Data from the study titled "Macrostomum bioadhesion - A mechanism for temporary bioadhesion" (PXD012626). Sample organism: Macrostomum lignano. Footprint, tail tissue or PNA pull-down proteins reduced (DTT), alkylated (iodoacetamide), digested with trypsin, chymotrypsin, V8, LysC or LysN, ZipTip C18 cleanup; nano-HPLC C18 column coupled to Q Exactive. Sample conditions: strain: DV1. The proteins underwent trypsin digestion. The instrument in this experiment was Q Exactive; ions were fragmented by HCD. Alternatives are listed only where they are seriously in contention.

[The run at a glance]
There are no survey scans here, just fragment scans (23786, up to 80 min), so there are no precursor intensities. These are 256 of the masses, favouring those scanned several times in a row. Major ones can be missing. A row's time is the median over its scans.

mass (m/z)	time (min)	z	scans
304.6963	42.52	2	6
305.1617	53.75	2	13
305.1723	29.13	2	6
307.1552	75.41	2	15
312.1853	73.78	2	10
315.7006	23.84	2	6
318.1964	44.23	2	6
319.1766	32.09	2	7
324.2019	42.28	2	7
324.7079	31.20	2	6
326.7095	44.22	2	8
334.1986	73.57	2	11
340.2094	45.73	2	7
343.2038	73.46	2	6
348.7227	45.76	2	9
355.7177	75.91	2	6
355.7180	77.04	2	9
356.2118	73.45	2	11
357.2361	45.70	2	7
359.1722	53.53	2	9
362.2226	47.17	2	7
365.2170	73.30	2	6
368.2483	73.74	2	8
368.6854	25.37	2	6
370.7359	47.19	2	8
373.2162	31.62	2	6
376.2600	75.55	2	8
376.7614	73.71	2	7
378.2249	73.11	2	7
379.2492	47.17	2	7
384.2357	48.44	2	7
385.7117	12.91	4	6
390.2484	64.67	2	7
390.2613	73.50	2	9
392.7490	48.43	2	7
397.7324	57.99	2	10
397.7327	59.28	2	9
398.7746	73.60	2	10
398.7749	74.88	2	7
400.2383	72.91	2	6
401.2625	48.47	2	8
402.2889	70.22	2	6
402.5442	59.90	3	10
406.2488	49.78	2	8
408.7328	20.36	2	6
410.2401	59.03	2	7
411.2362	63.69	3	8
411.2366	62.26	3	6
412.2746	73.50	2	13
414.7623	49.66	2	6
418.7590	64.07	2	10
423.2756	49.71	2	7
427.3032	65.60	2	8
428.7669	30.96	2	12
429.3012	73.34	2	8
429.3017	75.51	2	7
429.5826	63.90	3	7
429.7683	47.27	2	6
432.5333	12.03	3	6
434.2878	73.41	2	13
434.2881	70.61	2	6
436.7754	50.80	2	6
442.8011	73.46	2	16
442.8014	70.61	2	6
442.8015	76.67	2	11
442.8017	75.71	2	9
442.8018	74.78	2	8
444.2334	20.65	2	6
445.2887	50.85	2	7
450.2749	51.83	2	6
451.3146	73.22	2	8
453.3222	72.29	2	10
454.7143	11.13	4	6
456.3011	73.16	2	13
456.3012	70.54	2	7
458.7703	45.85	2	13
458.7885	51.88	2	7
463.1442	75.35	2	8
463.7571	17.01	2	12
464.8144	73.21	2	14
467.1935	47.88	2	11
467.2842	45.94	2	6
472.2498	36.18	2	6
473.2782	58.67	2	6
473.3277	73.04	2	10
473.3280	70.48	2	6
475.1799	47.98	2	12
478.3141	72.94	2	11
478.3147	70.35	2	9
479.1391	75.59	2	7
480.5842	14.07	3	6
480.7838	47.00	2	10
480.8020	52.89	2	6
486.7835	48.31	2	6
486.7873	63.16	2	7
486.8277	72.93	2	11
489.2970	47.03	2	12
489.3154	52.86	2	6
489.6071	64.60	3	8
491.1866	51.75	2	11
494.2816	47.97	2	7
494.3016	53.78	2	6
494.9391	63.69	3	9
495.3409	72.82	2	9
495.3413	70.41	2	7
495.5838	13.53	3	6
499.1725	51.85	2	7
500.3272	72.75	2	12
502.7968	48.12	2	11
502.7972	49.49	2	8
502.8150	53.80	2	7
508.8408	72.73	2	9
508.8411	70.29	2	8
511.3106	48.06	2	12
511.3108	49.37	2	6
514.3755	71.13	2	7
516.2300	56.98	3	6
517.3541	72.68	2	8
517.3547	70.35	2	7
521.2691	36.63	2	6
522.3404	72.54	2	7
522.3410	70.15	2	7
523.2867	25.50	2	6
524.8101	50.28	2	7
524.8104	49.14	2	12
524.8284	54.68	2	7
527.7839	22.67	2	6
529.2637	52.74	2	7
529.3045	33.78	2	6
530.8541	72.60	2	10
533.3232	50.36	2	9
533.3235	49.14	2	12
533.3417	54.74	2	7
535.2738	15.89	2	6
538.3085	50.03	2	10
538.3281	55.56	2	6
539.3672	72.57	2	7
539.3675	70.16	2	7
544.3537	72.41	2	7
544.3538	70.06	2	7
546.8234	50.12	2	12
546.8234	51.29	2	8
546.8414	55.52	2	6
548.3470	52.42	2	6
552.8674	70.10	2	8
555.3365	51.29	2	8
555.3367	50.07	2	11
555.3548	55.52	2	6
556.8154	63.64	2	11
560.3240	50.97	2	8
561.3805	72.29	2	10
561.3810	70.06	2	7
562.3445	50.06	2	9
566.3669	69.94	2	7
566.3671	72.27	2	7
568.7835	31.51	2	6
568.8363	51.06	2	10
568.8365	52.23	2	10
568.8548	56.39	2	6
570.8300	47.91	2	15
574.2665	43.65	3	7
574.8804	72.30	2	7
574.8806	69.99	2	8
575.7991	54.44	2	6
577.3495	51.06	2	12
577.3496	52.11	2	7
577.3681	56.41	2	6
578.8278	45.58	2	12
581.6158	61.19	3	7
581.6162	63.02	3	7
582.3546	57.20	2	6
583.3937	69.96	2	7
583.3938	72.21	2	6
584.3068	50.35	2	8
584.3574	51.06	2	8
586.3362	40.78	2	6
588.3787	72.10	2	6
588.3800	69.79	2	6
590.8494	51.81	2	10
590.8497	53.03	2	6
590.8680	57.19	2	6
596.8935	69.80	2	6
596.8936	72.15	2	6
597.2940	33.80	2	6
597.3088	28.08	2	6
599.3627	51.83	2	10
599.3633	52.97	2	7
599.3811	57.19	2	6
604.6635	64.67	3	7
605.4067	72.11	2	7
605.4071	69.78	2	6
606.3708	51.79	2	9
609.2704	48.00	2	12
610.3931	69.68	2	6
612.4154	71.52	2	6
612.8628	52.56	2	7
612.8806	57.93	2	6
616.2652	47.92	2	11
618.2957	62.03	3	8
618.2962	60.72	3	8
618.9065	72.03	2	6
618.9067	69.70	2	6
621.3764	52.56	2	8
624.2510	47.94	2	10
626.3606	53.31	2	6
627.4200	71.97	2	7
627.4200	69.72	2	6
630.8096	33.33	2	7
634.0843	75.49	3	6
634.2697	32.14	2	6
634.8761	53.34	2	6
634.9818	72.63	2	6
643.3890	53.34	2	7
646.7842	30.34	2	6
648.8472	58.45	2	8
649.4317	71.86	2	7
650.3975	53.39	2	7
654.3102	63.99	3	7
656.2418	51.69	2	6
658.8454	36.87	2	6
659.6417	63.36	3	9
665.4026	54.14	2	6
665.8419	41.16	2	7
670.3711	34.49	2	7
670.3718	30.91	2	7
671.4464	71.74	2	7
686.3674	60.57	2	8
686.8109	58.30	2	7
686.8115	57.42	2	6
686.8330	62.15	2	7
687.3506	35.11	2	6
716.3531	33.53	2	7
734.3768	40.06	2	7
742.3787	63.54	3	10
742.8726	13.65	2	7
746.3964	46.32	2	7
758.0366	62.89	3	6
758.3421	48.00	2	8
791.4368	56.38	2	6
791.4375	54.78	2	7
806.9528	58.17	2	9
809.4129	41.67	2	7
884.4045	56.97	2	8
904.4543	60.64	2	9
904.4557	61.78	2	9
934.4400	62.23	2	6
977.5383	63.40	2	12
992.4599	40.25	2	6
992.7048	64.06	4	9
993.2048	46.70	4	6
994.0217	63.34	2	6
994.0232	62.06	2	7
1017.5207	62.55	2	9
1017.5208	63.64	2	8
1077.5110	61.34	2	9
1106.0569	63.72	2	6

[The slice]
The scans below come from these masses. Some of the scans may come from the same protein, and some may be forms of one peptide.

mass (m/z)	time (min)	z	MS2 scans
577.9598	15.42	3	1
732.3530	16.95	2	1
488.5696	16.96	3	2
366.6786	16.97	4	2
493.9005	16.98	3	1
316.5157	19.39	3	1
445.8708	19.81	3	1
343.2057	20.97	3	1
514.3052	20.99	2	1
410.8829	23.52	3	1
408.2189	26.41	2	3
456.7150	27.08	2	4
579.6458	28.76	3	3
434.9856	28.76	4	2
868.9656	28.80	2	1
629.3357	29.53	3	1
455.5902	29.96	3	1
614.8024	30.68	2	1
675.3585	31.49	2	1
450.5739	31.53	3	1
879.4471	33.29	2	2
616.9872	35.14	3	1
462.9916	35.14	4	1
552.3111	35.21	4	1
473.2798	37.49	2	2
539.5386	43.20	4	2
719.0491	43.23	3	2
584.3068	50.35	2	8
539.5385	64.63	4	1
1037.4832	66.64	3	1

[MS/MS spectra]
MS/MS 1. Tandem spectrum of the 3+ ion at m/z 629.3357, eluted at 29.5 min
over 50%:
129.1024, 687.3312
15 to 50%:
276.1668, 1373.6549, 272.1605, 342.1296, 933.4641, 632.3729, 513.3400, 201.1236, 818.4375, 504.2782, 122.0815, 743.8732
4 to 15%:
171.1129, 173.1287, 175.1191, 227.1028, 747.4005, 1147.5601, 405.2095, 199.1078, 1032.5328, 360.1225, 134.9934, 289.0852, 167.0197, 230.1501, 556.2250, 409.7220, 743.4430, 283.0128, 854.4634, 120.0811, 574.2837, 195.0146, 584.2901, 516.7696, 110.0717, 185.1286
Ion assignments: 175.1191 (y1), 276.1668 (y2), 405.2095 (y3), 504.2782 (y4), 632.3729 (y5), 747.4005 (y6), 818.4375 (y7), 409.7220 (y7++), 933.4641 (y8), 1032.5328 (y9), 516.7696 (y9++), 1147.5601 (y10), 574.2837 (y10++), 1373.6549 (y12), 687.3312 (y12++), 743.8732 (y13++), 230.1501 (b2), 513.3400 (b5), 854.4634 (b8), 171.1129 (int. VA), 173.1287 (int. TV-CO), 185.1286 (int. AL), 199.1078 (int. PE-CO), 201.1236 (int. TV), 227.1028 (int. PE), 272.1605 (int. TVA), 342.1296 (int. PED), 556.2250 (int. PEDVD)
Best match: KTVALPEDVDADKVETR (0.99)

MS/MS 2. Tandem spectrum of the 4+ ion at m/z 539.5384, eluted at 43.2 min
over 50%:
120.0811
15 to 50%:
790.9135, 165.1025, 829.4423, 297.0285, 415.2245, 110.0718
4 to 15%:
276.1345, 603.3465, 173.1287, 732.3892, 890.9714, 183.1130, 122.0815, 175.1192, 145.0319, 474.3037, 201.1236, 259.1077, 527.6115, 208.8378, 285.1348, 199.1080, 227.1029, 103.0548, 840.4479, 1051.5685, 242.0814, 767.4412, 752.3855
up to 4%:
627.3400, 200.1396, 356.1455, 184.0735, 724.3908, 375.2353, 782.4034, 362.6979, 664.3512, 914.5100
Ion assignments: 175.1192 (y1), 375.2353 (y3), 474.3037 (y4), 603.3465 (y5), 732.3892 (y6), 829.4423 (y7), 415.2245 (y7++), 790.9135 (y13++), 527.6115 (y13+++), 840.4479 (y14++), 627.3400 (y16+++), 276.1345 (b2), 782.4034 (y13-NH3++), 259.1077 (b2-NH3), 173.1287 (int. VT-CO), 183.1130 (int. VT-H2O), 199.1080 (int. PE-CO), 201.1236 (int. VT), 227.1029 (int. PE), 285.1348 (int. FH), 356.1455 (int. PEE), 752.3855 (int. PVRDFH), 110.0718 (Imm-H), 120.0811 (Imm-F)
Best match: FQVTVPVRDFHPEEVTVR (0.99)

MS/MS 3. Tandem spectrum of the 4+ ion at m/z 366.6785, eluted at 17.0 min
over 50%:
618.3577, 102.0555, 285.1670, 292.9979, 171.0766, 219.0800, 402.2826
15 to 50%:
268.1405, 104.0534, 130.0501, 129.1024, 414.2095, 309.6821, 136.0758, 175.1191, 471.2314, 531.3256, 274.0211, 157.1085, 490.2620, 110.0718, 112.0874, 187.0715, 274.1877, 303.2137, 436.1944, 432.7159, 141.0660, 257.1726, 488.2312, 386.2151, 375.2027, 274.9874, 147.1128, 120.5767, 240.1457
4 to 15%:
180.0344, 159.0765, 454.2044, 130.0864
Ion assignments: 147.1128 (y1), 303.2137 (y2), 402.2826 (y3), 531.3256 (y4), 618.3577 (y5), 309.6821 (y5++), 375.2027 (y6++), 432.7159 (y7++), 285.1670 (b2), 414.2095 (b3), 471.2314 (b4), 129.1024 (y1-H2O), 130.0864 (y1-NH3), 488.2312 (y8-H2O++), 268.1405 (b2-NH3), 454.2044 (b4-NH3), 257.1726 (a2), 386.2151 (a3), 159.0765 (int. EG-CO), 187.0715 (int. EG), 219.0800 (int. MS), 102.0555 (Imm-E), 104.0534 (Imm-M), 112.0874 (Imm-R-NH3)
Best match: RQEGEDMSEVRK (0.99)

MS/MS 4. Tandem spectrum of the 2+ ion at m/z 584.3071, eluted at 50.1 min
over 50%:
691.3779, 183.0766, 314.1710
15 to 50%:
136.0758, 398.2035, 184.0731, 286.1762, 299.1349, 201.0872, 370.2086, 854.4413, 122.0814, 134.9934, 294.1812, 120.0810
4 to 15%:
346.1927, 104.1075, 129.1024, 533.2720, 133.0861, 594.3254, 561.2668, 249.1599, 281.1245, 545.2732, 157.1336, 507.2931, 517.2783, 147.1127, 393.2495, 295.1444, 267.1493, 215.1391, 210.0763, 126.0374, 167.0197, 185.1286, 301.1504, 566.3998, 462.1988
Ion assignments: 147.1127 (y1), 294.1812 (y2), 393.2495 (y3), 507.2931 (y4), 594.3254 (y5), 691.3779 (y6), 346.1927 (y6++), 854.4413 (y7), 201.0872 (b2), 314.1710 (b3), 129.1024 (y1-H2O), 183.0766 (b2-H2O), 286.1762 (a3), 157.1336 (int. AL-CO), 185.1286 (int. AL), 281.1245 (int. PSN-H2O), 299.1349 (int. PSN), 301.1504 (int. SNV), 398.2035 (int. PSNV), 462.1988 (int. YPSN), 545.2732 (int. PSNVF), 120.0810 (Imm-F), 136.0758 (Imm-Y)
Best match: (+42.01)-SALYPSNVFK (0.99)

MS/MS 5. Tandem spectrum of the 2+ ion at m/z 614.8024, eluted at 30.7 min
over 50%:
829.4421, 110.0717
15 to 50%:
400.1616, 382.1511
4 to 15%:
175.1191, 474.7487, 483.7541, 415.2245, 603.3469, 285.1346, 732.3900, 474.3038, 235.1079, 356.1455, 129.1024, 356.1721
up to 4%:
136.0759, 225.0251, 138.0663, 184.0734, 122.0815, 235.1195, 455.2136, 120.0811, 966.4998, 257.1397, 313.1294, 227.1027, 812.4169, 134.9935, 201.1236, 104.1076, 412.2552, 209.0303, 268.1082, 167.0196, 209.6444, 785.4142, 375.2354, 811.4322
Compared with scan 2, the neutral mass is about 926.53 Da lighter. The peaks in common include scan 2's y1, y3, y4, y5, y6, y7 and y7++.
Ion assignments: 175.1191 (y1), 375.2354 (y3), 474.3038 (y4), 603.3469 (y5), 732.3900 (y6), 829.4421 (y7), 415.2245 (y7++), 966.4998 (y8), 483.7541 (y8++), 400.1616 (b3), 811.4322 (y7-H2O), 812.4169 (y7-NH3), 474.7487 (y8-H2O++), 382.1511 (b3-H2O), 235.1079 (a2), 201.1236 (int. VT), 227.1027 (int. PE), 235.1195 (int. HP), 257.1397 (int. FH-CO), 285.1346 (int. FH), 356.1455 (int. PEE), 455.2136 (int. PEEV), 110.0717 (Imm-H), 120.0811 (Imm-F)
Best match: DFHPEEVTVR (0.99)

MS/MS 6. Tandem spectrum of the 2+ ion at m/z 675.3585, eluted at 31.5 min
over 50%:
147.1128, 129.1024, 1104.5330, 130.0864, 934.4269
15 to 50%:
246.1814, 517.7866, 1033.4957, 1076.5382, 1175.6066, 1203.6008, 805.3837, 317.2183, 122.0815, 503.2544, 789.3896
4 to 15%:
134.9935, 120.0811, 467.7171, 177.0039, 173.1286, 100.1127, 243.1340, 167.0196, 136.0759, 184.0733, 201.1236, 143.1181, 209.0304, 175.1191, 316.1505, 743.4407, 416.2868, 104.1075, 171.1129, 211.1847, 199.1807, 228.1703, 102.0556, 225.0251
Ion assignments: 147.1128 (y1), 246.1814 (y2), 317.2183 (y3), 416.2868 (y4), 517.7866 (y9++), 201.1236 (b2), 316.1505 (b3), 805.3837 (b7), 934.4269 (b8), 467.7171 (b8++), 1033.4957 (b9), 1104.5330 (b10), 1203.6008 (b11), 129.1024 (y1-H2O), 130.0864 (y1-NH3), 228.1703 (y2-H2O), 173.1286 (a2), 1076.5382 (a10), 1175.6066 (a11), 143.1181 (int. VA-CO), 171.1129 (int. VA), 102.0556 (Imm-E), 120.0811 (Imm-F)
Best match: LSDFRADEVAVK (0.99)

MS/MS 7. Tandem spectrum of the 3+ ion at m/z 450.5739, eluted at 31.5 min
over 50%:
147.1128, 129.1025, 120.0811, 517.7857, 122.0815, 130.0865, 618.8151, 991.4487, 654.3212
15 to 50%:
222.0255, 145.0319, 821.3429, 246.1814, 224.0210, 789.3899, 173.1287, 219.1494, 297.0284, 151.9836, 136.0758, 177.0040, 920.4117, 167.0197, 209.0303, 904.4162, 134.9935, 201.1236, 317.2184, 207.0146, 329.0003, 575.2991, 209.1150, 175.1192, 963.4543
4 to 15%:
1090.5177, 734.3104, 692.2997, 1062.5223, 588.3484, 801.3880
The same neutral mass as scan 6, in a different charge state and at about the same time. The peaks in common include scan 6's b2, y1, y2, y3 and y9++.
Ion assignments: 147.1128 (y1), 246.1814 (y2), 317.2184 (y3), 517.7857 (y9++), 575.2991 (y10++), 618.8151 (y11++), 201.1236 (b2), 129.1025 (y1-H2O), 130.0865 (y1-NH3), 173.1287 (a2), 120.0811 (Imm-F)
Best match: LSDFRADEVAVK (0.99)

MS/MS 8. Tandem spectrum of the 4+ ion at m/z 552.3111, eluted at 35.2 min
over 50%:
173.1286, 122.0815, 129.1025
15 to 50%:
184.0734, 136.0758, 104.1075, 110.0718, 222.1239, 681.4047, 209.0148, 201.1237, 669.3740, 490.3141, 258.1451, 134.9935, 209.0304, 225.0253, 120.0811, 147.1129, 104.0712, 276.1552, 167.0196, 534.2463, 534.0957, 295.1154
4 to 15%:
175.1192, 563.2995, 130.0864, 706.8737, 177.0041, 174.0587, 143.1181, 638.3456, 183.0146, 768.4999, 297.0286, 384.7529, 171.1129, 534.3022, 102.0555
Ion assignments: 147.1129 (y1), 276.1552 (y2), 563.2995 (y9++), 706.8737 (y12++), 669.3740 (y18+++), 201.1237 (b2), 681.4047 (b7), 129.1025 (y1-H2O), 130.0864 (y1-NH3), 258.1451 (y2-H2O), 173.1286 (a2), 102.0555 (Imm-E), 110.0718 (Imm-H)
Best match: SLLRGPGITSVHEQLVKDEK (0.90)

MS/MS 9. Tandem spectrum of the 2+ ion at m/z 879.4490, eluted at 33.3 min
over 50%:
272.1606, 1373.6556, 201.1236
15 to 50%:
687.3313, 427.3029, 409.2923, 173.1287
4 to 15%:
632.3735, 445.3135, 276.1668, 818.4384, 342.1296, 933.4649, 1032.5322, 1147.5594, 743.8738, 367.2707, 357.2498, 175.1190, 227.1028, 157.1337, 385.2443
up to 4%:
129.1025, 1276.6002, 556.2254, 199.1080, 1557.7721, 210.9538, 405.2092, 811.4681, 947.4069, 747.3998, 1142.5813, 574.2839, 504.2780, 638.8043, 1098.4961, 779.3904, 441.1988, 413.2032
Against scan 1, the neutral mass is about 128.10 Da lighter. Recurring here: scan 1's y7, y8, y9, y10, y10++, y12, y12++ and y13++. Shifted by that mass: scan 1's b5 to 385.2443 (b4 here).
Ion assignments: 175.1190 (y1), 276.1668 (y2), 405.2092 (y3), 504.2780 (y4), 632.3735 (y5), 747.3998 (y6), 818.4384 (y7), 933.4649 (y8), 1032.5322 (y9), 1147.5594 (y10), 574.2839 (y10++), 1276.6002 (y11), 638.8043 (y11++), 1373.6556 (y12), 687.3313 (y12++), 743.8738 (y13++), 1557.7721 (y14), 779.3904 (y14++), 201.1236 (b2), 272.1606 (b3), 385.2443 (b4), 173.1287 (a2), 357.2498 (a4), 199.1080 (int. PE-CO), 227.1028 (int. PE), 342.1296 (int. PED), 441.1988 (int. PEDV), 556.2254 (int. PEDVD)
Best match: TVALPEDVDADKVETR (0.99)

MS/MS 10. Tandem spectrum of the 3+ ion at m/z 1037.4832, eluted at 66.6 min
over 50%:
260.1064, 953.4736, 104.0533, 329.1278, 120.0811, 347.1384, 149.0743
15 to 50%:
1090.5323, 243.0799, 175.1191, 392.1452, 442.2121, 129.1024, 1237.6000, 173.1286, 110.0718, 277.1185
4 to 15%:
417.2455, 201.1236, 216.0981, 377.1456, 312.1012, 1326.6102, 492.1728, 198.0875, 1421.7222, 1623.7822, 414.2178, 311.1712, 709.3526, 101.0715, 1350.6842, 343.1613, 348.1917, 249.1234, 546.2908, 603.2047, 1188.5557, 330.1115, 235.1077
Ion assignments: 175.1191 (y1), 417.2455 (y3), 546.2908 (y4), 709.3526 (y5), 953.4736 (y7), 1090.5323 (y8), 1237.6000 (y9), 1350.6842 (y10), 1421.7222 (y11), 1623.7822 (y13), 260.1064 (b2), 347.1384 (b3), 243.0799 (b2-NH3), 329.1278 (b3-H2O), 330.1115 (b3-NH3), 442.2121 (b4-H2O), 173.1286 (int. SI-CO), 198.0875 (int. QS-H2O), 201.1236 (int. SI), 216.0981 (int. QS), 235.1077 (int. FS), 249.1234 (int. FE-CO), 277.1185 (int. FE), 343.1613 (int. NDL), 348.1917 (int. SIF), 377.1456 (int. DFN), 392.1452 (int. FED), 492.1728 (int. DFND), 101.0715 (Imm-Q), 104.0533 (Imm-M), 110.0718 (Imm-H), 120.0811 (Imm-F)
Best match: MQSIFEDFNDLFSDALFHPFYELER (0.99)

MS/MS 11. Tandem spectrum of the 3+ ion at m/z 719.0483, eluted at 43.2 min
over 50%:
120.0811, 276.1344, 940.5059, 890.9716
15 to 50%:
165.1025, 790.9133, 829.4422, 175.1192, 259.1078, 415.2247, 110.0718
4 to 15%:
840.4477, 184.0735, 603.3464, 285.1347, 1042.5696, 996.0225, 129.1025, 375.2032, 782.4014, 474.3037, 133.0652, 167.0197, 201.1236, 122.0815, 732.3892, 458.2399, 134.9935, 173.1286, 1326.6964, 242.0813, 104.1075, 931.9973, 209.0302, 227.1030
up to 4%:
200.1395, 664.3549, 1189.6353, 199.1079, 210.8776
Same neutral mass as scan 2, in a different charge state and at about the same time. Shared peaks include scan 2's y1, y4, y5, y6, y7, y7++, y13++ and y14++.
Ion assignments: 175.1192 (y1), 474.3037 (y4), 603.3464 (y5), 732.3892 (y6), 829.4422 (y7), 415.2247 (y7++), 790.9133 (y13++), 840.4477 (y14++), 940.5059 (y16++), 276.1344 (b2), 375.2032 (b3), 1042.5696 (b9), 1189.6353 (b10), 1326.6964 (b11), 782.4014 (y13-NH3++), 931.9973 (y16-NH3++), 996.0225 (y17-NH3++), 259.1078 (b2-NH3), 458.2399 (b4-H2O), 173.1286 (int. VT-CO), 199.1079 (int. PE-CO), 201.1236 (int. VT), 227.1030 (int. PE), 285.1347 (int. FH), 110.0718 (Imm-H), 120.0811 (Imm-F)
Best match: FQVTVPVRDFHPEEVTVR (0.99)

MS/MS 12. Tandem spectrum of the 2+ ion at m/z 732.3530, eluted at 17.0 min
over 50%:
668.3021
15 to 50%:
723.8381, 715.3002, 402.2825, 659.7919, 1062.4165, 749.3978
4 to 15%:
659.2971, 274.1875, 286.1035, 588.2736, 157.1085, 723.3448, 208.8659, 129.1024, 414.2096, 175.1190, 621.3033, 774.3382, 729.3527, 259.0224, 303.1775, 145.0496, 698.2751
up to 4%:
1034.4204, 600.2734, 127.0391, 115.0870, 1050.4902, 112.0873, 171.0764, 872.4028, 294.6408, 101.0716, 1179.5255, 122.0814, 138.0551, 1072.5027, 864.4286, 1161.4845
Ion assignments: 402.2825 (y3), 749.3978 (y6), 864.4286 (y7), 1050.4902 (y9), 1179.5255 (y10), 414.2096 (b3), 600.2734 (b5), 715.3002 (b6), 1062.4165 (b9), 1161.4845 (b10), 659.2971 (b11++), 129.1024 (y1-H2O), 698.2751 (b6-NH3), 1034.4204 (a9), 723.3448 (precursor-H2O++), 723.8381 (precursor-NH3++), 101.0716 (Imm-Q), 112.0873 (Imm-R-NH3)
Best match: RQEGEDMSEVRK (0.99)

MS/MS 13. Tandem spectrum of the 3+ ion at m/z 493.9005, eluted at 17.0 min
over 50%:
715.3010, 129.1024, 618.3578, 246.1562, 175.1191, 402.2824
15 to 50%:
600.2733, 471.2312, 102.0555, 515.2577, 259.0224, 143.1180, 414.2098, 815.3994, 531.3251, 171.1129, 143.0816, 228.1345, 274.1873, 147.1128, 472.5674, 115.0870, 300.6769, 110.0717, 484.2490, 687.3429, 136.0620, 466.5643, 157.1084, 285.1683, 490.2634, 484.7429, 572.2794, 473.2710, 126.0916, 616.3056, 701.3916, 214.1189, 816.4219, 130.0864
Compared with scan 12, this peptide measures about 15.99 Da heavier. Recurring here: scan 12's b3, b5, b6 and y3.
Ion assignments: 147.1128 (y1), 402.2824 (y3), 531.3251 (y4), 618.3578 (y5), 285.1683 (b2), 414.2098 (b3), 471.2312 (b4), 600.2733 (b5), 715.3010 (b6), 129.1024 (y1-H2O), 130.0864 (y1-NH3), 300.6769 (y5-H2O++), 701.3916 (y6-CH4SO), 816.4219 (y7-CH4SO), 572.2794 (a5), 472.5674 (precursor-CH4SO+++), 102.0555 (Imm-E)
Best match: RQEGEDM(+15.99)SEVRK (0.99)

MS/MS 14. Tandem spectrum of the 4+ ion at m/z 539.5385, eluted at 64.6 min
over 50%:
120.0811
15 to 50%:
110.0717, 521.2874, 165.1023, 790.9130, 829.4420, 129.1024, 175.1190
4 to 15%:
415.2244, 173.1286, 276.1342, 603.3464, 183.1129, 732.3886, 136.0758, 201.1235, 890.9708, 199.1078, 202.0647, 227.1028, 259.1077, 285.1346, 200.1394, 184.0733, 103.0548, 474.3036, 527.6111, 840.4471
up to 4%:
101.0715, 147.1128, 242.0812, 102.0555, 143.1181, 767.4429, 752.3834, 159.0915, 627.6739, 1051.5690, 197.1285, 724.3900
The same precursor as scan 2, but 21 min later. The peaks in common include that scan's y4, y5, y6, y7, y7++, y13++, y13+++ and y14++.
Ion assignments: 175.1190 (y1), 474.3036 (y4), 603.3464 (y5), 732.3886 (y6), 829.4420 (y7), 415.2244 (y7++), 790.9130 (y13++), 527.6111 (y13+++), 840.4471 (y14++), 276.1342 (b2), 259.1077 (b2-NH3), 173.1286 (int. VT-CO), 183.1129 (int. VT-H2O), 197.1285 (int. VP), 199.1078 (int. PE-CO), 201.1235 (int. VT), 227.1028 (int. PE), 285.1346 (int. FH), 752.3834 (int. PVRDFH), 101.0715 (Imm-Q), 102.0555 (Imm-E), 110.0717 (Imm-H), 120.0811 (Imm-F)
Best match: FQVTVPVRDFHPEEVTVR (0.99)

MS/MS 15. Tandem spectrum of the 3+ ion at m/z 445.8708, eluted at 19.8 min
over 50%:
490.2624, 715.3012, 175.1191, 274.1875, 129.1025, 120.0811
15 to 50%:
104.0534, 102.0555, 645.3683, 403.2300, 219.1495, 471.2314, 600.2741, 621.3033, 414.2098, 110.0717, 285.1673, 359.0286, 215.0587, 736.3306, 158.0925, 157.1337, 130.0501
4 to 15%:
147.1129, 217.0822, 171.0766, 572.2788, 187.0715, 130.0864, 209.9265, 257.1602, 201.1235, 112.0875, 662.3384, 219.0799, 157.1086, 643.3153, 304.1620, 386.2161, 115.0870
Against scan 3, this peptide measures about 128.09 Da lighter. The peaks in common include scan 3's b2, b3 and b4. Shifted by that mass: scan 3's y2 to 175.1191 (y1 here), y3 to 274.1875 (y2 here), y4 to 403.2300 (y3 here), y5 to 490.2624 (y4 here).
Ion assignments: 175.1191 (y1), 274.1875 (y2), 403.2300 (y3), 490.2624 (y4), 621.3033 (y5), 736.3306 (y6), 285.1673 (b2), 414.2098 (b3), 471.2314 (b4), 600.2741 (b5), 715.3012 (b6), 157.1086 (y1-H2O), 158.0925 (y1-NH3), 257.1602 (y2-NH3), 386.2161 (a3), 572.2788 (a5), 187.0715 (int. EG), 217.0822 (int. SE), 219.0799 (int. MS), 102.0555 (Imm-E), 104.0534 (Imm-M), 112.0875 (Imm-R-NH3)
Best match: RQEGEDMSEVR (0.99)

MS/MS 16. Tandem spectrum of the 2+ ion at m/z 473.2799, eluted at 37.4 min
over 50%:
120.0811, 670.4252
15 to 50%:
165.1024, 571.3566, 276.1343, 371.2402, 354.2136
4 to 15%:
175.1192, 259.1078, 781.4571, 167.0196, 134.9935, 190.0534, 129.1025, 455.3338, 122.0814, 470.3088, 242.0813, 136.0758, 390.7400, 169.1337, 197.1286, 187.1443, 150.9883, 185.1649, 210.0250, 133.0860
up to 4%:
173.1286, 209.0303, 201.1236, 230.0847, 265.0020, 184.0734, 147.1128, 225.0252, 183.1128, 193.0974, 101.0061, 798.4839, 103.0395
Ion assignments: 175.1192 (y1), 371.2402 (y3), 470.3088 (y4), 571.3566 (y5), 670.4252 (y6), 798.4839 (y7), 276.1343 (b2), 354.2136 (y3-NH3), 781.4571 (y7-NH3), 390.7400 (y7-H2O++), 259.1078 (b2-NH3), 169.1337 (int. VP-CO), 173.1286 (int. VT-CO), 183.1128 (int. VT-H2O), 197.1286 (int. VP), 201.1236 (int. VT), 120.0811 (Imm-F)
Best match: FQVTVPVR (0.99)

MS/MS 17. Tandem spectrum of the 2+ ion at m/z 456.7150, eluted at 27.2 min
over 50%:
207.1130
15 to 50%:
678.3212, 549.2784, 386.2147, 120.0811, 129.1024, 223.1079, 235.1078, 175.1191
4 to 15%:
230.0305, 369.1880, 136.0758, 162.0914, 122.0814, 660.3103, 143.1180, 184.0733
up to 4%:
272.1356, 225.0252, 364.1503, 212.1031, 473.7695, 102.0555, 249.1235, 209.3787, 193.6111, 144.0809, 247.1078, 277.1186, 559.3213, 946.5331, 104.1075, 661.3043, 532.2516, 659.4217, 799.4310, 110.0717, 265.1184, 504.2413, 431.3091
Ion assignments: 175.1191 (y1), 386.2147 (y3), 549.2784 (y4), 678.3212 (y5), 235.1078 (b2), 364.1503 (b3), 272.1356 (y2-NH3), 369.1880 (y3-NH3), 532.2516 (y4-NH3), 660.3103 (y5-H2O), 207.1130 (a2), 212.1031 (int. PN), 249.1235 (int. FE-CO), 277.1186 (int. FE), 102.0555 (Imm-E), 120.0811 (Imm-F), 136.0758 (Imm-Y)
Best match: SFEYPNR (0.95)

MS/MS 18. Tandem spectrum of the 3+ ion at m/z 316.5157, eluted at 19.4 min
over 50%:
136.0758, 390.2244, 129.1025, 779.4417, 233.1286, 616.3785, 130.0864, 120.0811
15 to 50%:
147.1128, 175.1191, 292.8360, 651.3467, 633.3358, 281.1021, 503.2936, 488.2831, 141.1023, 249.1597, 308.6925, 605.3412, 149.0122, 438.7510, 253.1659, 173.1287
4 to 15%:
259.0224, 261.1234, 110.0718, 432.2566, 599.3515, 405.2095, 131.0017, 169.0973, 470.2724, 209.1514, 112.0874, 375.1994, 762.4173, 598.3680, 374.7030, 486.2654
Ion assignments: 147.1128 (y1), 503.2936 (y4), 616.3785 (y5), 308.6925 (y5++), 779.4417 (y6), 390.2244 (y6++), 438.7510 (y7++), 292.8360 (y7+++), 169.0973 (b2), 129.1025 (y1-H2O), 130.0864 (y1-NH3), 486.2654 (y4-NH3), 598.3680 (y5-H2O), 599.3515 (y5-NH3), 762.4173 (y6-NH3), 141.1023 (a2), 233.1286 (int. PY-CO), 261.1234 (int. PY), 470.2724 (int. IRAE), 112.0874 (Imm-R-NH3), 136.0758 (Imm-Y)
Best match: APYIRAEK (0.99)

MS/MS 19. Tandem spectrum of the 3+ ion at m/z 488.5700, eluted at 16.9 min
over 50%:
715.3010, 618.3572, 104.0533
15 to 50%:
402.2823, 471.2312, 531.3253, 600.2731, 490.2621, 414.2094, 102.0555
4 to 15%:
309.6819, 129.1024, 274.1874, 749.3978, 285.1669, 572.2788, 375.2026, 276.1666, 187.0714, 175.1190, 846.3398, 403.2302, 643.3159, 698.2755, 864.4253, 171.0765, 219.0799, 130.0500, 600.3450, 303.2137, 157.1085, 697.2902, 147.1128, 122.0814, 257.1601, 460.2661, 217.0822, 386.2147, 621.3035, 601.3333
Same neutral mass as scan 3, in a different charge state and at about the same time. The peaks in common include that scan's b4, y1, y2, y3, y4, y5, y5++ and y6++.
Ion assignments: 147.1128 (y1), 303.2137 (y2), 402.2823 (y3), 531.3253 (y4), 618.3572 (y5), 309.6819 (y5++), 749.3978 (y6), 375.2026 (y6++), 864.4253 (y7), 285.1669 (b2), 414.2094 (b3), 471.2312 (b4), 600.2731 (b5), 715.3010 (b6), 846.3398 (b7), 129.1024 (y1-H2O), 257.1601 (y4-H2O++), 600.3450 (y5-H2O), 601.3333 (y5-NH3), 697.2902 (b6-H2O), 698.2755 (b6-NH3), 386.2147 (a3), 572.2788 (a5), 187.0714 (int. EG), 217.0822 (int. SE), 219.0799 (int. MS), 102.0555 (Imm-E), 104.0533 (Imm-M)
Best match: RQEGEDMSEVRK (0.99)

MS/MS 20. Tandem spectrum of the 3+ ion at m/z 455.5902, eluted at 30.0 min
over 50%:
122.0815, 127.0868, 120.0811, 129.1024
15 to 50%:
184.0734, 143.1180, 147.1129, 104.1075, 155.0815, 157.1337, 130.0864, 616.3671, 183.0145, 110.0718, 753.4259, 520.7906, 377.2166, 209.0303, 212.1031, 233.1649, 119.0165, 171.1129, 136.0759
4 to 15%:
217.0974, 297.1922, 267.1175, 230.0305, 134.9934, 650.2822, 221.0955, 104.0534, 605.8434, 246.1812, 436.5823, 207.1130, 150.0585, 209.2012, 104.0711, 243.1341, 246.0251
Ion assignments: 147.1129 (y1), 246.1812 (y2), 616.3671 (y5), 753.4259 (y6), 377.2166 (y6++), 520.7906 (y9++), 605.8434 (y11++), 436.5823 (y12+++), 155.0815 (b2), 212.1031 (b3), 129.1024 (y1-H2O), 130.0864 (y1-NH3), 127.0868 (a2), 110.0718 (Imm-H)
Best match: GPGITSVHEQLVK (0.99)

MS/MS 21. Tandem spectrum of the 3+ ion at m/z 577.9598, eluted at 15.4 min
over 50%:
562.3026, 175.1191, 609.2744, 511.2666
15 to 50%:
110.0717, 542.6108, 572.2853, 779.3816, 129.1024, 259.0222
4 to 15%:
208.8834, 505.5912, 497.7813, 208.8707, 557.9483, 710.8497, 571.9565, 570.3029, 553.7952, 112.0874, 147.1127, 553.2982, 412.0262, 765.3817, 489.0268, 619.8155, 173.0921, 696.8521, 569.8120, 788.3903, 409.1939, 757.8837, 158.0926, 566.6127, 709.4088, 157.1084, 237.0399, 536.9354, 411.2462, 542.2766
Ion assignments: 175.1191 (y1), 411.2462 (y3), 709.4088 (y6), 497.7813 (y8++), 562.3026 (y9++), 619.8155 (y10++), 511.2666 (y12+++), 609.2744 (b5), 710.8497 (b12++), 779.3816 (b13++), 157.1084 (y1-H2O), 158.0926 (y1-NH3), 553.2982 (y9-H2O++), 757.8837 (y12-NH3++), 173.0921 (a2), 571.9565 (precursor-H2O+++), 572.2853 (precursor-NH3+++), 409.1939 (int. HRD), 110.0717 (Imm-H), 112.0874 (Imm-R-NH3), 553.7952 (y9-H2O++ iso1)
Best match: AEHRDEREGQLVHR (0.99)

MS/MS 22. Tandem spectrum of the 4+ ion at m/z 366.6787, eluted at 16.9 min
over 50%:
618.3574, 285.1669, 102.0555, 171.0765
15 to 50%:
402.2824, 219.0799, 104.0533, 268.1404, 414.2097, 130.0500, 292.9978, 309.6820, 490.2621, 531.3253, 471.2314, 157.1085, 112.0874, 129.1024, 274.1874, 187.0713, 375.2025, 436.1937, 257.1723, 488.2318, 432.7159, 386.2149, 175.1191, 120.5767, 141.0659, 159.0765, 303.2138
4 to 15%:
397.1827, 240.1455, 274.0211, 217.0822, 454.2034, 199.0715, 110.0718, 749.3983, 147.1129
The same precursor as scan 3 and at about the same time. Recurring here: that scan's y1, y2, y3, y4, y5, y5++, y6++ and y7++.
Ion assignments: 147.1129 (y1), 303.2138 (y2), 402.2824 (y3), 531.3253 (y4), 618.3574 (y5), 309.6820 (y5++), 749.3983 (y6), 375.2025 (y6++), 432.7159 (y7++), 285.1669 (b2), 414.2097 (b3), 471.2314 (b4), 129.1024 (y1-H2O), 488.2318 (y8-H2O++), 268.1404 (b2-NH3), 397.1827 (b3-NH3), 454.2034 (b4-NH3), 257.1723 (a2), 386.2149 (a3), 159.0765 (int. EG-CO), 187.0713 (int. EG), 199.0715 (int. SE-H2O), 217.0822 (int. SE), 219.0799 (int. MS), 102.0555 (Imm-E), 104.0533 (Imm-M), 112.0874 (Imm-R-NH3)
Best match: RQEGEDMSEVRK (0.99)

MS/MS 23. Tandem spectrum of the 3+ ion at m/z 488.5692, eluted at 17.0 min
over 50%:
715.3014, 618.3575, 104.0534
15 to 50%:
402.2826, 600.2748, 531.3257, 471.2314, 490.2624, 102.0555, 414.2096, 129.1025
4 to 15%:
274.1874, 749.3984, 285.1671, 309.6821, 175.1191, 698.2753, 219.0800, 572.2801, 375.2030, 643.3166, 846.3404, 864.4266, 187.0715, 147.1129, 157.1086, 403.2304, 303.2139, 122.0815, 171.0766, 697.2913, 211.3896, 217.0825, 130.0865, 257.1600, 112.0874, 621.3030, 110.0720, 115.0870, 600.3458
The same neutral mass as scan 22, at another charge and at about the same time. Recurring here: scan 22's y1, y2, y3, y4, y5, y5++, y6 and y6++.
Ion assignments: 147.1129 (y1), 303.2139 (y2), 402.2826 (y3), 531.3257 (y4), 618.3575 (y5), 309.6821 (y5++), 749.3984 (y6), 375.2030 (y6++), 864.4266 (y7), 285.1671 (b2), 414.2096 (b3), 471.2314 (b4), 600.2748 (b5), 715.3014 (b6), 846.3404 (b7), 129.1025 (y1-H2O), 130.0865 (y1-NH3), 257.1600 (y4-H2O++), 600.3458 (y5-H2O), 697.2913 (b6-H2O), 698.2753 (b6-NH3), 572.2801 (a5), 187.0715 (int. EG), 217.0825 (int. SE), 219.0800 (int. MS), 102.0555 (Imm-E), 104.0534 (Imm-M), 112.0874 (Imm-R-NH3)
Best match: RQEGEDMSEVRK (0.99)

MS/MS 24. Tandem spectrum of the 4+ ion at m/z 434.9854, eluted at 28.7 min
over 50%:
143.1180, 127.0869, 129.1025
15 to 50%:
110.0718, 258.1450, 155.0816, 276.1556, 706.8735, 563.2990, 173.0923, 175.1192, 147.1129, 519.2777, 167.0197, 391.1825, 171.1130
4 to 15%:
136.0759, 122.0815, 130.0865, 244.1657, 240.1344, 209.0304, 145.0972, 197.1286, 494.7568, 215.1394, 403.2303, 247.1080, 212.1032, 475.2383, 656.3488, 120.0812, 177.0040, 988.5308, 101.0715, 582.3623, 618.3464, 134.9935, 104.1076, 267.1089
Relative to scan 20, this peptide measures about 372.16 Da heavier. The peaks in common include scan 20's b2, b3 and y1. Moved by the same mass, divided by the ion's charge: scan 20's y2 to 618.3464 (y5 here), y5 to 988.5308 (y8 here), y6++ to 563.2990 (y9++ here), y9++ to 706.8735 (y12++ here).
Ion assignments: 147.1129 (y1), 276.1556 (y2), 391.1825 (y3), 519.2777 (y4), 618.3464 (y5), 988.5308 (y8), 563.2990 (y9++), 656.3488 (y11++), 706.8735 (y12++), 155.0816 (b2), 212.1032 (b3), 129.1025 (y1-H2O), 130.0865 (y1-NH3), 258.1450 (y2-H2O), 127.0869 (a2), 143.1180 (int. GI-CO), 171.1130 (int. GI), 197.1286 (int. IT-H2O), 215.1394 (int. IT), 267.1089 (int. HE), 101.0715 (Imm-Q), 110.0718 (Imm-H)
Best match: GPGITSVHEQLVKDEK (0.99)

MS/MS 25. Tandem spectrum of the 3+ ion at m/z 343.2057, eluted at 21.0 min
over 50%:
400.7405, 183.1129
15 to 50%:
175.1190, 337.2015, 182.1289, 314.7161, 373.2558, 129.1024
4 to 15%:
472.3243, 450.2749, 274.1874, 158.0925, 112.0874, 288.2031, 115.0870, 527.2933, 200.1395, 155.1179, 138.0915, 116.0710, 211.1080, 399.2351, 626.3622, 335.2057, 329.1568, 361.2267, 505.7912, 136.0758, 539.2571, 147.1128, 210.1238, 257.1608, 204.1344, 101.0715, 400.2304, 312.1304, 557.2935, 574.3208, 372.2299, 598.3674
Ion assignments: 175.1190 (y1), 274.1874 (y2), 373.2558 (y3), 472.3243 (y4), 314.7161 (y5++), 372.2299 (y6++), 400.7405 (y7++), 450.2749 (y8++), 158.0925 (y1-NH3), 210.1238 (b2-H2O), 211.1080 (b2-NH3), 539.2571 (b5-NH3), 101.0715 (a1), 200.1395 (a2), 257.1608 (a3), 337.2015 (precursor-H2O+++), 329.1568 (int. GDR), 112.0874 (Imm-R-NH3)
Best match: QVGDRVVVR (0.99)

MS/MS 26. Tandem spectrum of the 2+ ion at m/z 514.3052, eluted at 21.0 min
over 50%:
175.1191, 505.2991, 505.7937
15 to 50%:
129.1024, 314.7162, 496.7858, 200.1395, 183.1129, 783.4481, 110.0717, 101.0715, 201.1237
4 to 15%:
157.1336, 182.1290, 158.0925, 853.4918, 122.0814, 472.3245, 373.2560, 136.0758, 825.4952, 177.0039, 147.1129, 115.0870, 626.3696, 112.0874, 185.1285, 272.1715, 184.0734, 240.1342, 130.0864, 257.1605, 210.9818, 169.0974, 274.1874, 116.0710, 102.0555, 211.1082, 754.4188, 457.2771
Same neutral mass as scan 25, at another charge and at about the same time. Recurring here: that scan's y1, y2, y3, y4 and y5++.
Ion assignments: 175.1191 (y1), 274.1874 (y2), 373.2560 (y3), 472.3245 (y4), 314.7162 (y5++), 754.4188 (b7), 853.4918 (b8), 158.0925 (y1-NH3), 783.4481 (y7-NH3), 211.1082 (b2-NH3), 101.0715 (a1), 200.1395 (a2), 257.1605 (a3), 825.4952 (a8), 505.2991 (precursor-H2O++), 505.7937 (precursor-NH3++), 112.0874 (Imm-R-NH3)
Best match: QVGDRVVVR (0.99)

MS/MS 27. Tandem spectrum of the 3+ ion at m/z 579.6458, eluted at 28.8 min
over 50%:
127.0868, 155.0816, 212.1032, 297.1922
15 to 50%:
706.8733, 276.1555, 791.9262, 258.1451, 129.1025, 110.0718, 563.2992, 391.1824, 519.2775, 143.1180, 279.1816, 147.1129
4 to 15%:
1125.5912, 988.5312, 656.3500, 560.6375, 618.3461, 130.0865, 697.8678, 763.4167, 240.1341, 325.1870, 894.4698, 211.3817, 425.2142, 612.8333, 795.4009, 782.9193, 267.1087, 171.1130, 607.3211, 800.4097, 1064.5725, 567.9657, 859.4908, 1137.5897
Same neutral mass as scan 24, at another charge and at about the same time. Shared peaks include scan 24's y2, y3, y4, y5, y8, y9++, y11++ and y12++.
Ion assignments: 147.1129 (y1), 276.1555 (y2), 391.1824 (y3), 519.2775 (y4), 618.3461 (y5), 859.4908 (y7), 988.5312 (y8), 1125.5912 (y9), 563.2992 (y9++), 612.8333 (y10++), 656.3500 (y11++), 706.8733 (y12++), 763.4167 (y13++), 791.9262 (y14++), 560.6375 (y15+++), 155.0816 (b2), 212.1032 (b3), 325.1870 (b4), 129.1025 (y1-H2O), 130.0865 (y1-NH3), 258.1451 (y2-H2O), 697.8678 (y12-H2O++), 782.9193 (y14-H2O++), 127.0868 (a2), 297.1922 (a4), 143.1180 (int. GI-CO), 171.1130 (int. GI), 267.1087 (int. HE), 425.2142 (int. TSVH), 110.0718 (Imm-H)
Best match: GPGITSVHEQLVKDEK (0.99)

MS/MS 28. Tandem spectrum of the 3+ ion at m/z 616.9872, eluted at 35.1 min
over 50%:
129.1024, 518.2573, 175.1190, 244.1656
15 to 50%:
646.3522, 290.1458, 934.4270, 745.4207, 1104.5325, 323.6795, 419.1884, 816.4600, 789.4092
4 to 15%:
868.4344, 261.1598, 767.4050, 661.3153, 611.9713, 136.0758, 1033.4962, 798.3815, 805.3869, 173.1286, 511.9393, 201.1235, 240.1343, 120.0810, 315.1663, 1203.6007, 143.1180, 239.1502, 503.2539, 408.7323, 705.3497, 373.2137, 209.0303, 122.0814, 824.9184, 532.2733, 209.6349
Against scan 6, the neutral mass is about 499.24 Da heavier. Recurring here: that scan's b2, b7, b8, b9, b10 and b11. Shifted by that mass, divided by the ion's charge: that scan's y1 to 646.3522 (y5 here), y2 to 745.4207 (y6 here), y3 to 816.4600 (y7 here), y9++ to 767.4050 (y13++ here).
Ion assignments: 175.1190 (y1), 290.1458 (y2), 419.1884 (y3), 518.2573 (y4), 646.3522 (y5), 323.6795 (y5++), 745.4207 (y6), 373.2137 (y6++), 816.4600 (y7), 408.7323 (y7++), 767.4050 (y13++), 511.9393 (y13+++), 824.9184 (y14++), 868.4344 (y15++), 201.1235 (b2), 805.3869 (b7), 934.4270 (b8), 1033.4962 (b9), 1104.5325 (b10), 1203.6007 (b11), 315.1663 (y5-NH3++), 173.1286 (a2), 120.0810 (Imm-F)
Best match: LSDFRADEVAVKVEDR (0.99)

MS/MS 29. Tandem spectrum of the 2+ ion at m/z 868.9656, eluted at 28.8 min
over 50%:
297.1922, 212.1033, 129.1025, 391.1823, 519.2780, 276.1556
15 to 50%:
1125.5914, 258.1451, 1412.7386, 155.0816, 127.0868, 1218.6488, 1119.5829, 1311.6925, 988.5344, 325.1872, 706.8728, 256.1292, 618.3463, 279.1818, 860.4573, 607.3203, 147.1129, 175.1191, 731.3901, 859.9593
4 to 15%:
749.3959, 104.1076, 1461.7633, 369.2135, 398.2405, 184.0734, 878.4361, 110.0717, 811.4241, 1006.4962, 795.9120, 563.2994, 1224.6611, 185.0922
Same neutral mass as scan 27, at another charge and at about the same time. Shared peaks include that scan's y2, y3, y4, y5, y8, y9, y9++ and y12++.
Ion assignments: 147.1129 (y1), 276.1556 (y2), 391.1823 (y3), 519.2780 (y4), 618.3463 (y5), 988.5344 (y8), 1125.5914 (y9), 563.2994 (y9++), 1224.6611 (y10), 1311.6925 (y11), 1412.7386 (y12), 706.8728 (y12++), 155.0816 (b2), 212.1033 (b3), 325.1872 (b4), 749.3959 (b8), 878.4361 (b9), 1006.4962 (b10), 1119.5829 (b11), 1218.6488 (b12), 1461.7633 (b14), 731.3901 (b14++), 795.9120 (b15++), 129.1025 (y1-H2O), 258.1451 (y2-H2O), 127.0868 (a2), 297.1922 (a4), 859.9593 (precursor-H2O++), 860.4573 (precursor-NH3++), 369.2135 (int. PGIT), 110.0717 (Imm-H)
Best match: GPGITSVHEQLVKDEK (0.99)

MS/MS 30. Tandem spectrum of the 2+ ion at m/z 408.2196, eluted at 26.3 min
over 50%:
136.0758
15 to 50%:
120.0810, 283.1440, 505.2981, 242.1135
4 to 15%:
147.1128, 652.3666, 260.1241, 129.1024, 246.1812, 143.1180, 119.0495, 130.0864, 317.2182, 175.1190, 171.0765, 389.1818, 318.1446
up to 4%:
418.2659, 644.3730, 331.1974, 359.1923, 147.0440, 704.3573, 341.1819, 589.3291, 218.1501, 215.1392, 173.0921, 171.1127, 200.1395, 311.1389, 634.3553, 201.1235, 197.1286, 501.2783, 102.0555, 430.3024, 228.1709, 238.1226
Ion assignments: 147.1128 (y1), 246.1812 (y2), 317.2182 (y3), 418.2659 (y4), 505.2981 (y5), 652.3666 (y6), 311.1389 (b2), 129.1024 (y1-H2O), 130.0864 (y1-NH3), 228.1709 (y2-H2O), 201.1235 (y4-NH3++), 634.3553 (y6-H2O), 283.1440 (a2), 143.1180 (int. AV-CO), 171.1127 (int. AV), 173.0921 (int. TA), 242.1135 (int. STA-H2O), 260.1241 (int. STA), 359.1923 (int. STAV), 120.0810 (Imm-F), 136.0758 (Imm-Y)
Best match: YFSTAVK (0.99)

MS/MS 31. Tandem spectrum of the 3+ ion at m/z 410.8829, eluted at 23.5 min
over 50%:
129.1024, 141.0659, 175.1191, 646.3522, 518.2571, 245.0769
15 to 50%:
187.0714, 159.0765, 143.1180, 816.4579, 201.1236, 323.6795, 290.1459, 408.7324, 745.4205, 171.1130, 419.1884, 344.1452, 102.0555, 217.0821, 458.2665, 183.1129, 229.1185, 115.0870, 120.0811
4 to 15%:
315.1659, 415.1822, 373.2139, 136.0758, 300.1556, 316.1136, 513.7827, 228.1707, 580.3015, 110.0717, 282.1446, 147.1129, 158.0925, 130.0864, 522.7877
Compared with scan 28, the neutral mass is about 618.31 Da lighter. Shared peaks include that scan's y3, y4, y5, y5++, y6, y6++, y7 and y7++. Shifted by that mass: scan 28's b7 to 187.0714 (b2 here), b8 to 316.1136 (b3 here), b9 to 415.1822 (b4 here).
Ion assignments: 175.1191 (y1), 290.1459 (y2), 419.1884 (y3), 518.2571 (y4), 646.3522 (y5), 323.6795 (y5++), 745.4205 (y6), 373.2139 (y6++), 816.4579 (y7), 408.7324 (y7++), 458.2665 (y8++), 522.7877 (y9++), 580.3015 (y10++), 187.0714 (b2), 316.1136 (b3), 415.1822 (b4), 158.0925 (y1-NH3), 315.1659 (y5-NH3++), 513.7827 (y9-H2O++), 159.0765 (a2), 143.1180 (int. VA-CO), 171.1130 (int. VA), 201.1236 (int. EV-CO), 217.0821 (int. DE-CO), 228.1707 (int. VK), 229.1185 (int. EV), 245.0769 (int. DE), 282.1446 (int. EVA-H2O), 300.1556 (int. EVA), 344.1452 (int. DEV), 102.0555 (Imm-E)
Best match: ADEVAVKVEDR (0.99)

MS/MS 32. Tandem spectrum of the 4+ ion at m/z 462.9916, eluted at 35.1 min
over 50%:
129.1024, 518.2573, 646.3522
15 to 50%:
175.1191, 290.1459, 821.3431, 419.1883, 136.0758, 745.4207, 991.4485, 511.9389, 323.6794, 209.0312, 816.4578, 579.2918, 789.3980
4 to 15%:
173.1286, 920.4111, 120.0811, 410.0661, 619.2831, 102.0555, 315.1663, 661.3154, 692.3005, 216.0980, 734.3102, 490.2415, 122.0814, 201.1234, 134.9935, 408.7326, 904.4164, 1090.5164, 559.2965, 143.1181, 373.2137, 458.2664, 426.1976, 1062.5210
The same neutral mass as scan 28, in a different charge state and at about the same time. The peaks in common include scan 28's y4, y5, y5++, y6, y6++, y7, y7++ and y13+++.
Ion assignments: 175.1191 (y1), 290.1459 (y2), 419.1883 (y3), 518.2573 (y4), 646.3522 (y5), 323.6794 (y5++), 745.4207 (y6), 373.2137 (y6++), 816.4578 (y7), 408.7326 (y7++), 458.2664 (y8++), 511.9389 (y13+++), 579.2918 (y15+++), 201.1234 (b2), 315.1663 (y5-NH3++), 173.1286 (a2), 490.2415 (int. DFRA), 102.0555 (Imm-E), 120.0811 (Imm-F)
Best match: LSDFRADEVAVKVEDR (0.99)

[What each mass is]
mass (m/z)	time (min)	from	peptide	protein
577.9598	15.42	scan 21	AEHRDEREGQLVHR	SHSP domain-containing protein (A0A267EKQ7)
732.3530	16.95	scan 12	RQEGEDMSEVRK	SHSP domain-containing protein (A0A267EKQ7)
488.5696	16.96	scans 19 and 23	RQEGEDMSEVRK	SHSP domain-containing protein (A0A267EKQ7)
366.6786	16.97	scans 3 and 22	RQEGEDMSEVRK	SHSP domain-containing protein (A0A267EKQ7)
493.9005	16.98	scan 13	RQEGEDM(+15.99)SEVRK	SHSP domain-containing protein (A0A267EKQ7)
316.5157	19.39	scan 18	APYIRAEK	SHSP domain-containing protein (A0A267EKQ7)
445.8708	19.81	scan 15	RQEGEDMSEVR	SHSP domain-containing protein (A0A267EKQ7)
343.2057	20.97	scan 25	QVGDRVVVR	SHSP domain-containing protein (A0A267EKQ7)
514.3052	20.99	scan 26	QVGDRVVVR	SHSP domain-containing protein (A0A267EKQ7)
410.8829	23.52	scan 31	ADEVAVKVEDR	SHSP domain-containing protein (A0A267EKQ7)
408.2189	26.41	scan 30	YFSTAVK	SHSP domain-containing protein (A0A267EKQ7)
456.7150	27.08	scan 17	SFEYPNR	SHSP domain-containing protein (A0A267EKQ7)
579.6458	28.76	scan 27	GPGITSVHEQLVKDEK	SHSP domain-containing protein (A0A267EKQ7)
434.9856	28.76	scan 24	GPGITSVHEQLVKDEK	SHSP domain-containing protein (A0A267EKQ7)
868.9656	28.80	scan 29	GPGITSVHEQLVKDEK	SHSP domain-containing protein (A0A267EKQ7)
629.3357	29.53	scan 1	KTVALPEDVDADKVETR	SHSP domain-containing protein (A0A267EKQ7)
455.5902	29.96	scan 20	GPGITSVHEQLVK	SHSP domain-containing protein (A0A267EKQ7)
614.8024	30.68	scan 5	DFHPEEVTVR	SHSP domain-containing protein (A0A267EKQ7)
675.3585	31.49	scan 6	LSDFRADEVAVK	SHSP domain-containing protein (A0A267EKQ7)
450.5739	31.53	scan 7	LSDFRADEVAVK	SHSP domain-containing protein (A0A267EKQ7)
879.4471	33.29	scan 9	TVALPEDVDADKVETR	SHSP domain-containing protein (A0A267EKQ7)
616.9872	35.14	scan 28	LSDFRADEVAVKVEDR	SHSP domain-containing protein (A0A267EKQ7)
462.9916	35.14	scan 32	LSDFRADEVAVKVEDR	SHSP domain-containing protein (A0A267EKQ7)
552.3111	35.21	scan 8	SLLRGPGITSVHEQLVKDEK	SHSP domain-containing protein (A0A267EKQ7)
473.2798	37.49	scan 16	FQVTVPVR	SHSP domain-containing protein (A0A267EKQ7)
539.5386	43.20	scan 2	FQVTVPVRDFHPEEVTVR	SHSP domain-containing protein (A0A267EKQ7)
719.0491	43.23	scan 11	FQVTVPVRDFHPEEVTVR	SHSP domain-containing protein (A0A267EKQ7)
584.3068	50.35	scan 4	(+42.01)-SALYPSNVFK	SHSP domain-containing protein (A0A267EKQ7)
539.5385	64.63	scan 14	FQVTVPVRDFHPEEVTVR	SHSP domain-containing protein (A0A267EKQ7)
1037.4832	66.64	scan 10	MQSIFEDFNDLFSDALFHPFYELER	SHSP domain-containing protein (A0A267EKQ7)

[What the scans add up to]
- Scans 1, 2, 3, 4, 5, 6, 7, 8, 9, 10, 11, 12, 13, 14, 15, 16, 17, 18, 19, 20, 21, 22, 23, 24, 25, 26, 27, 28, 29, 30, 31 and 32: 20 peptides of SHSP domain-containing protein (BOX15_Mlig011207g2, A0A267EKQ7). These scans cover residues 2-43, 57-79, 87-114, 125-132, 155-174 and 180-220 of its 275 residues.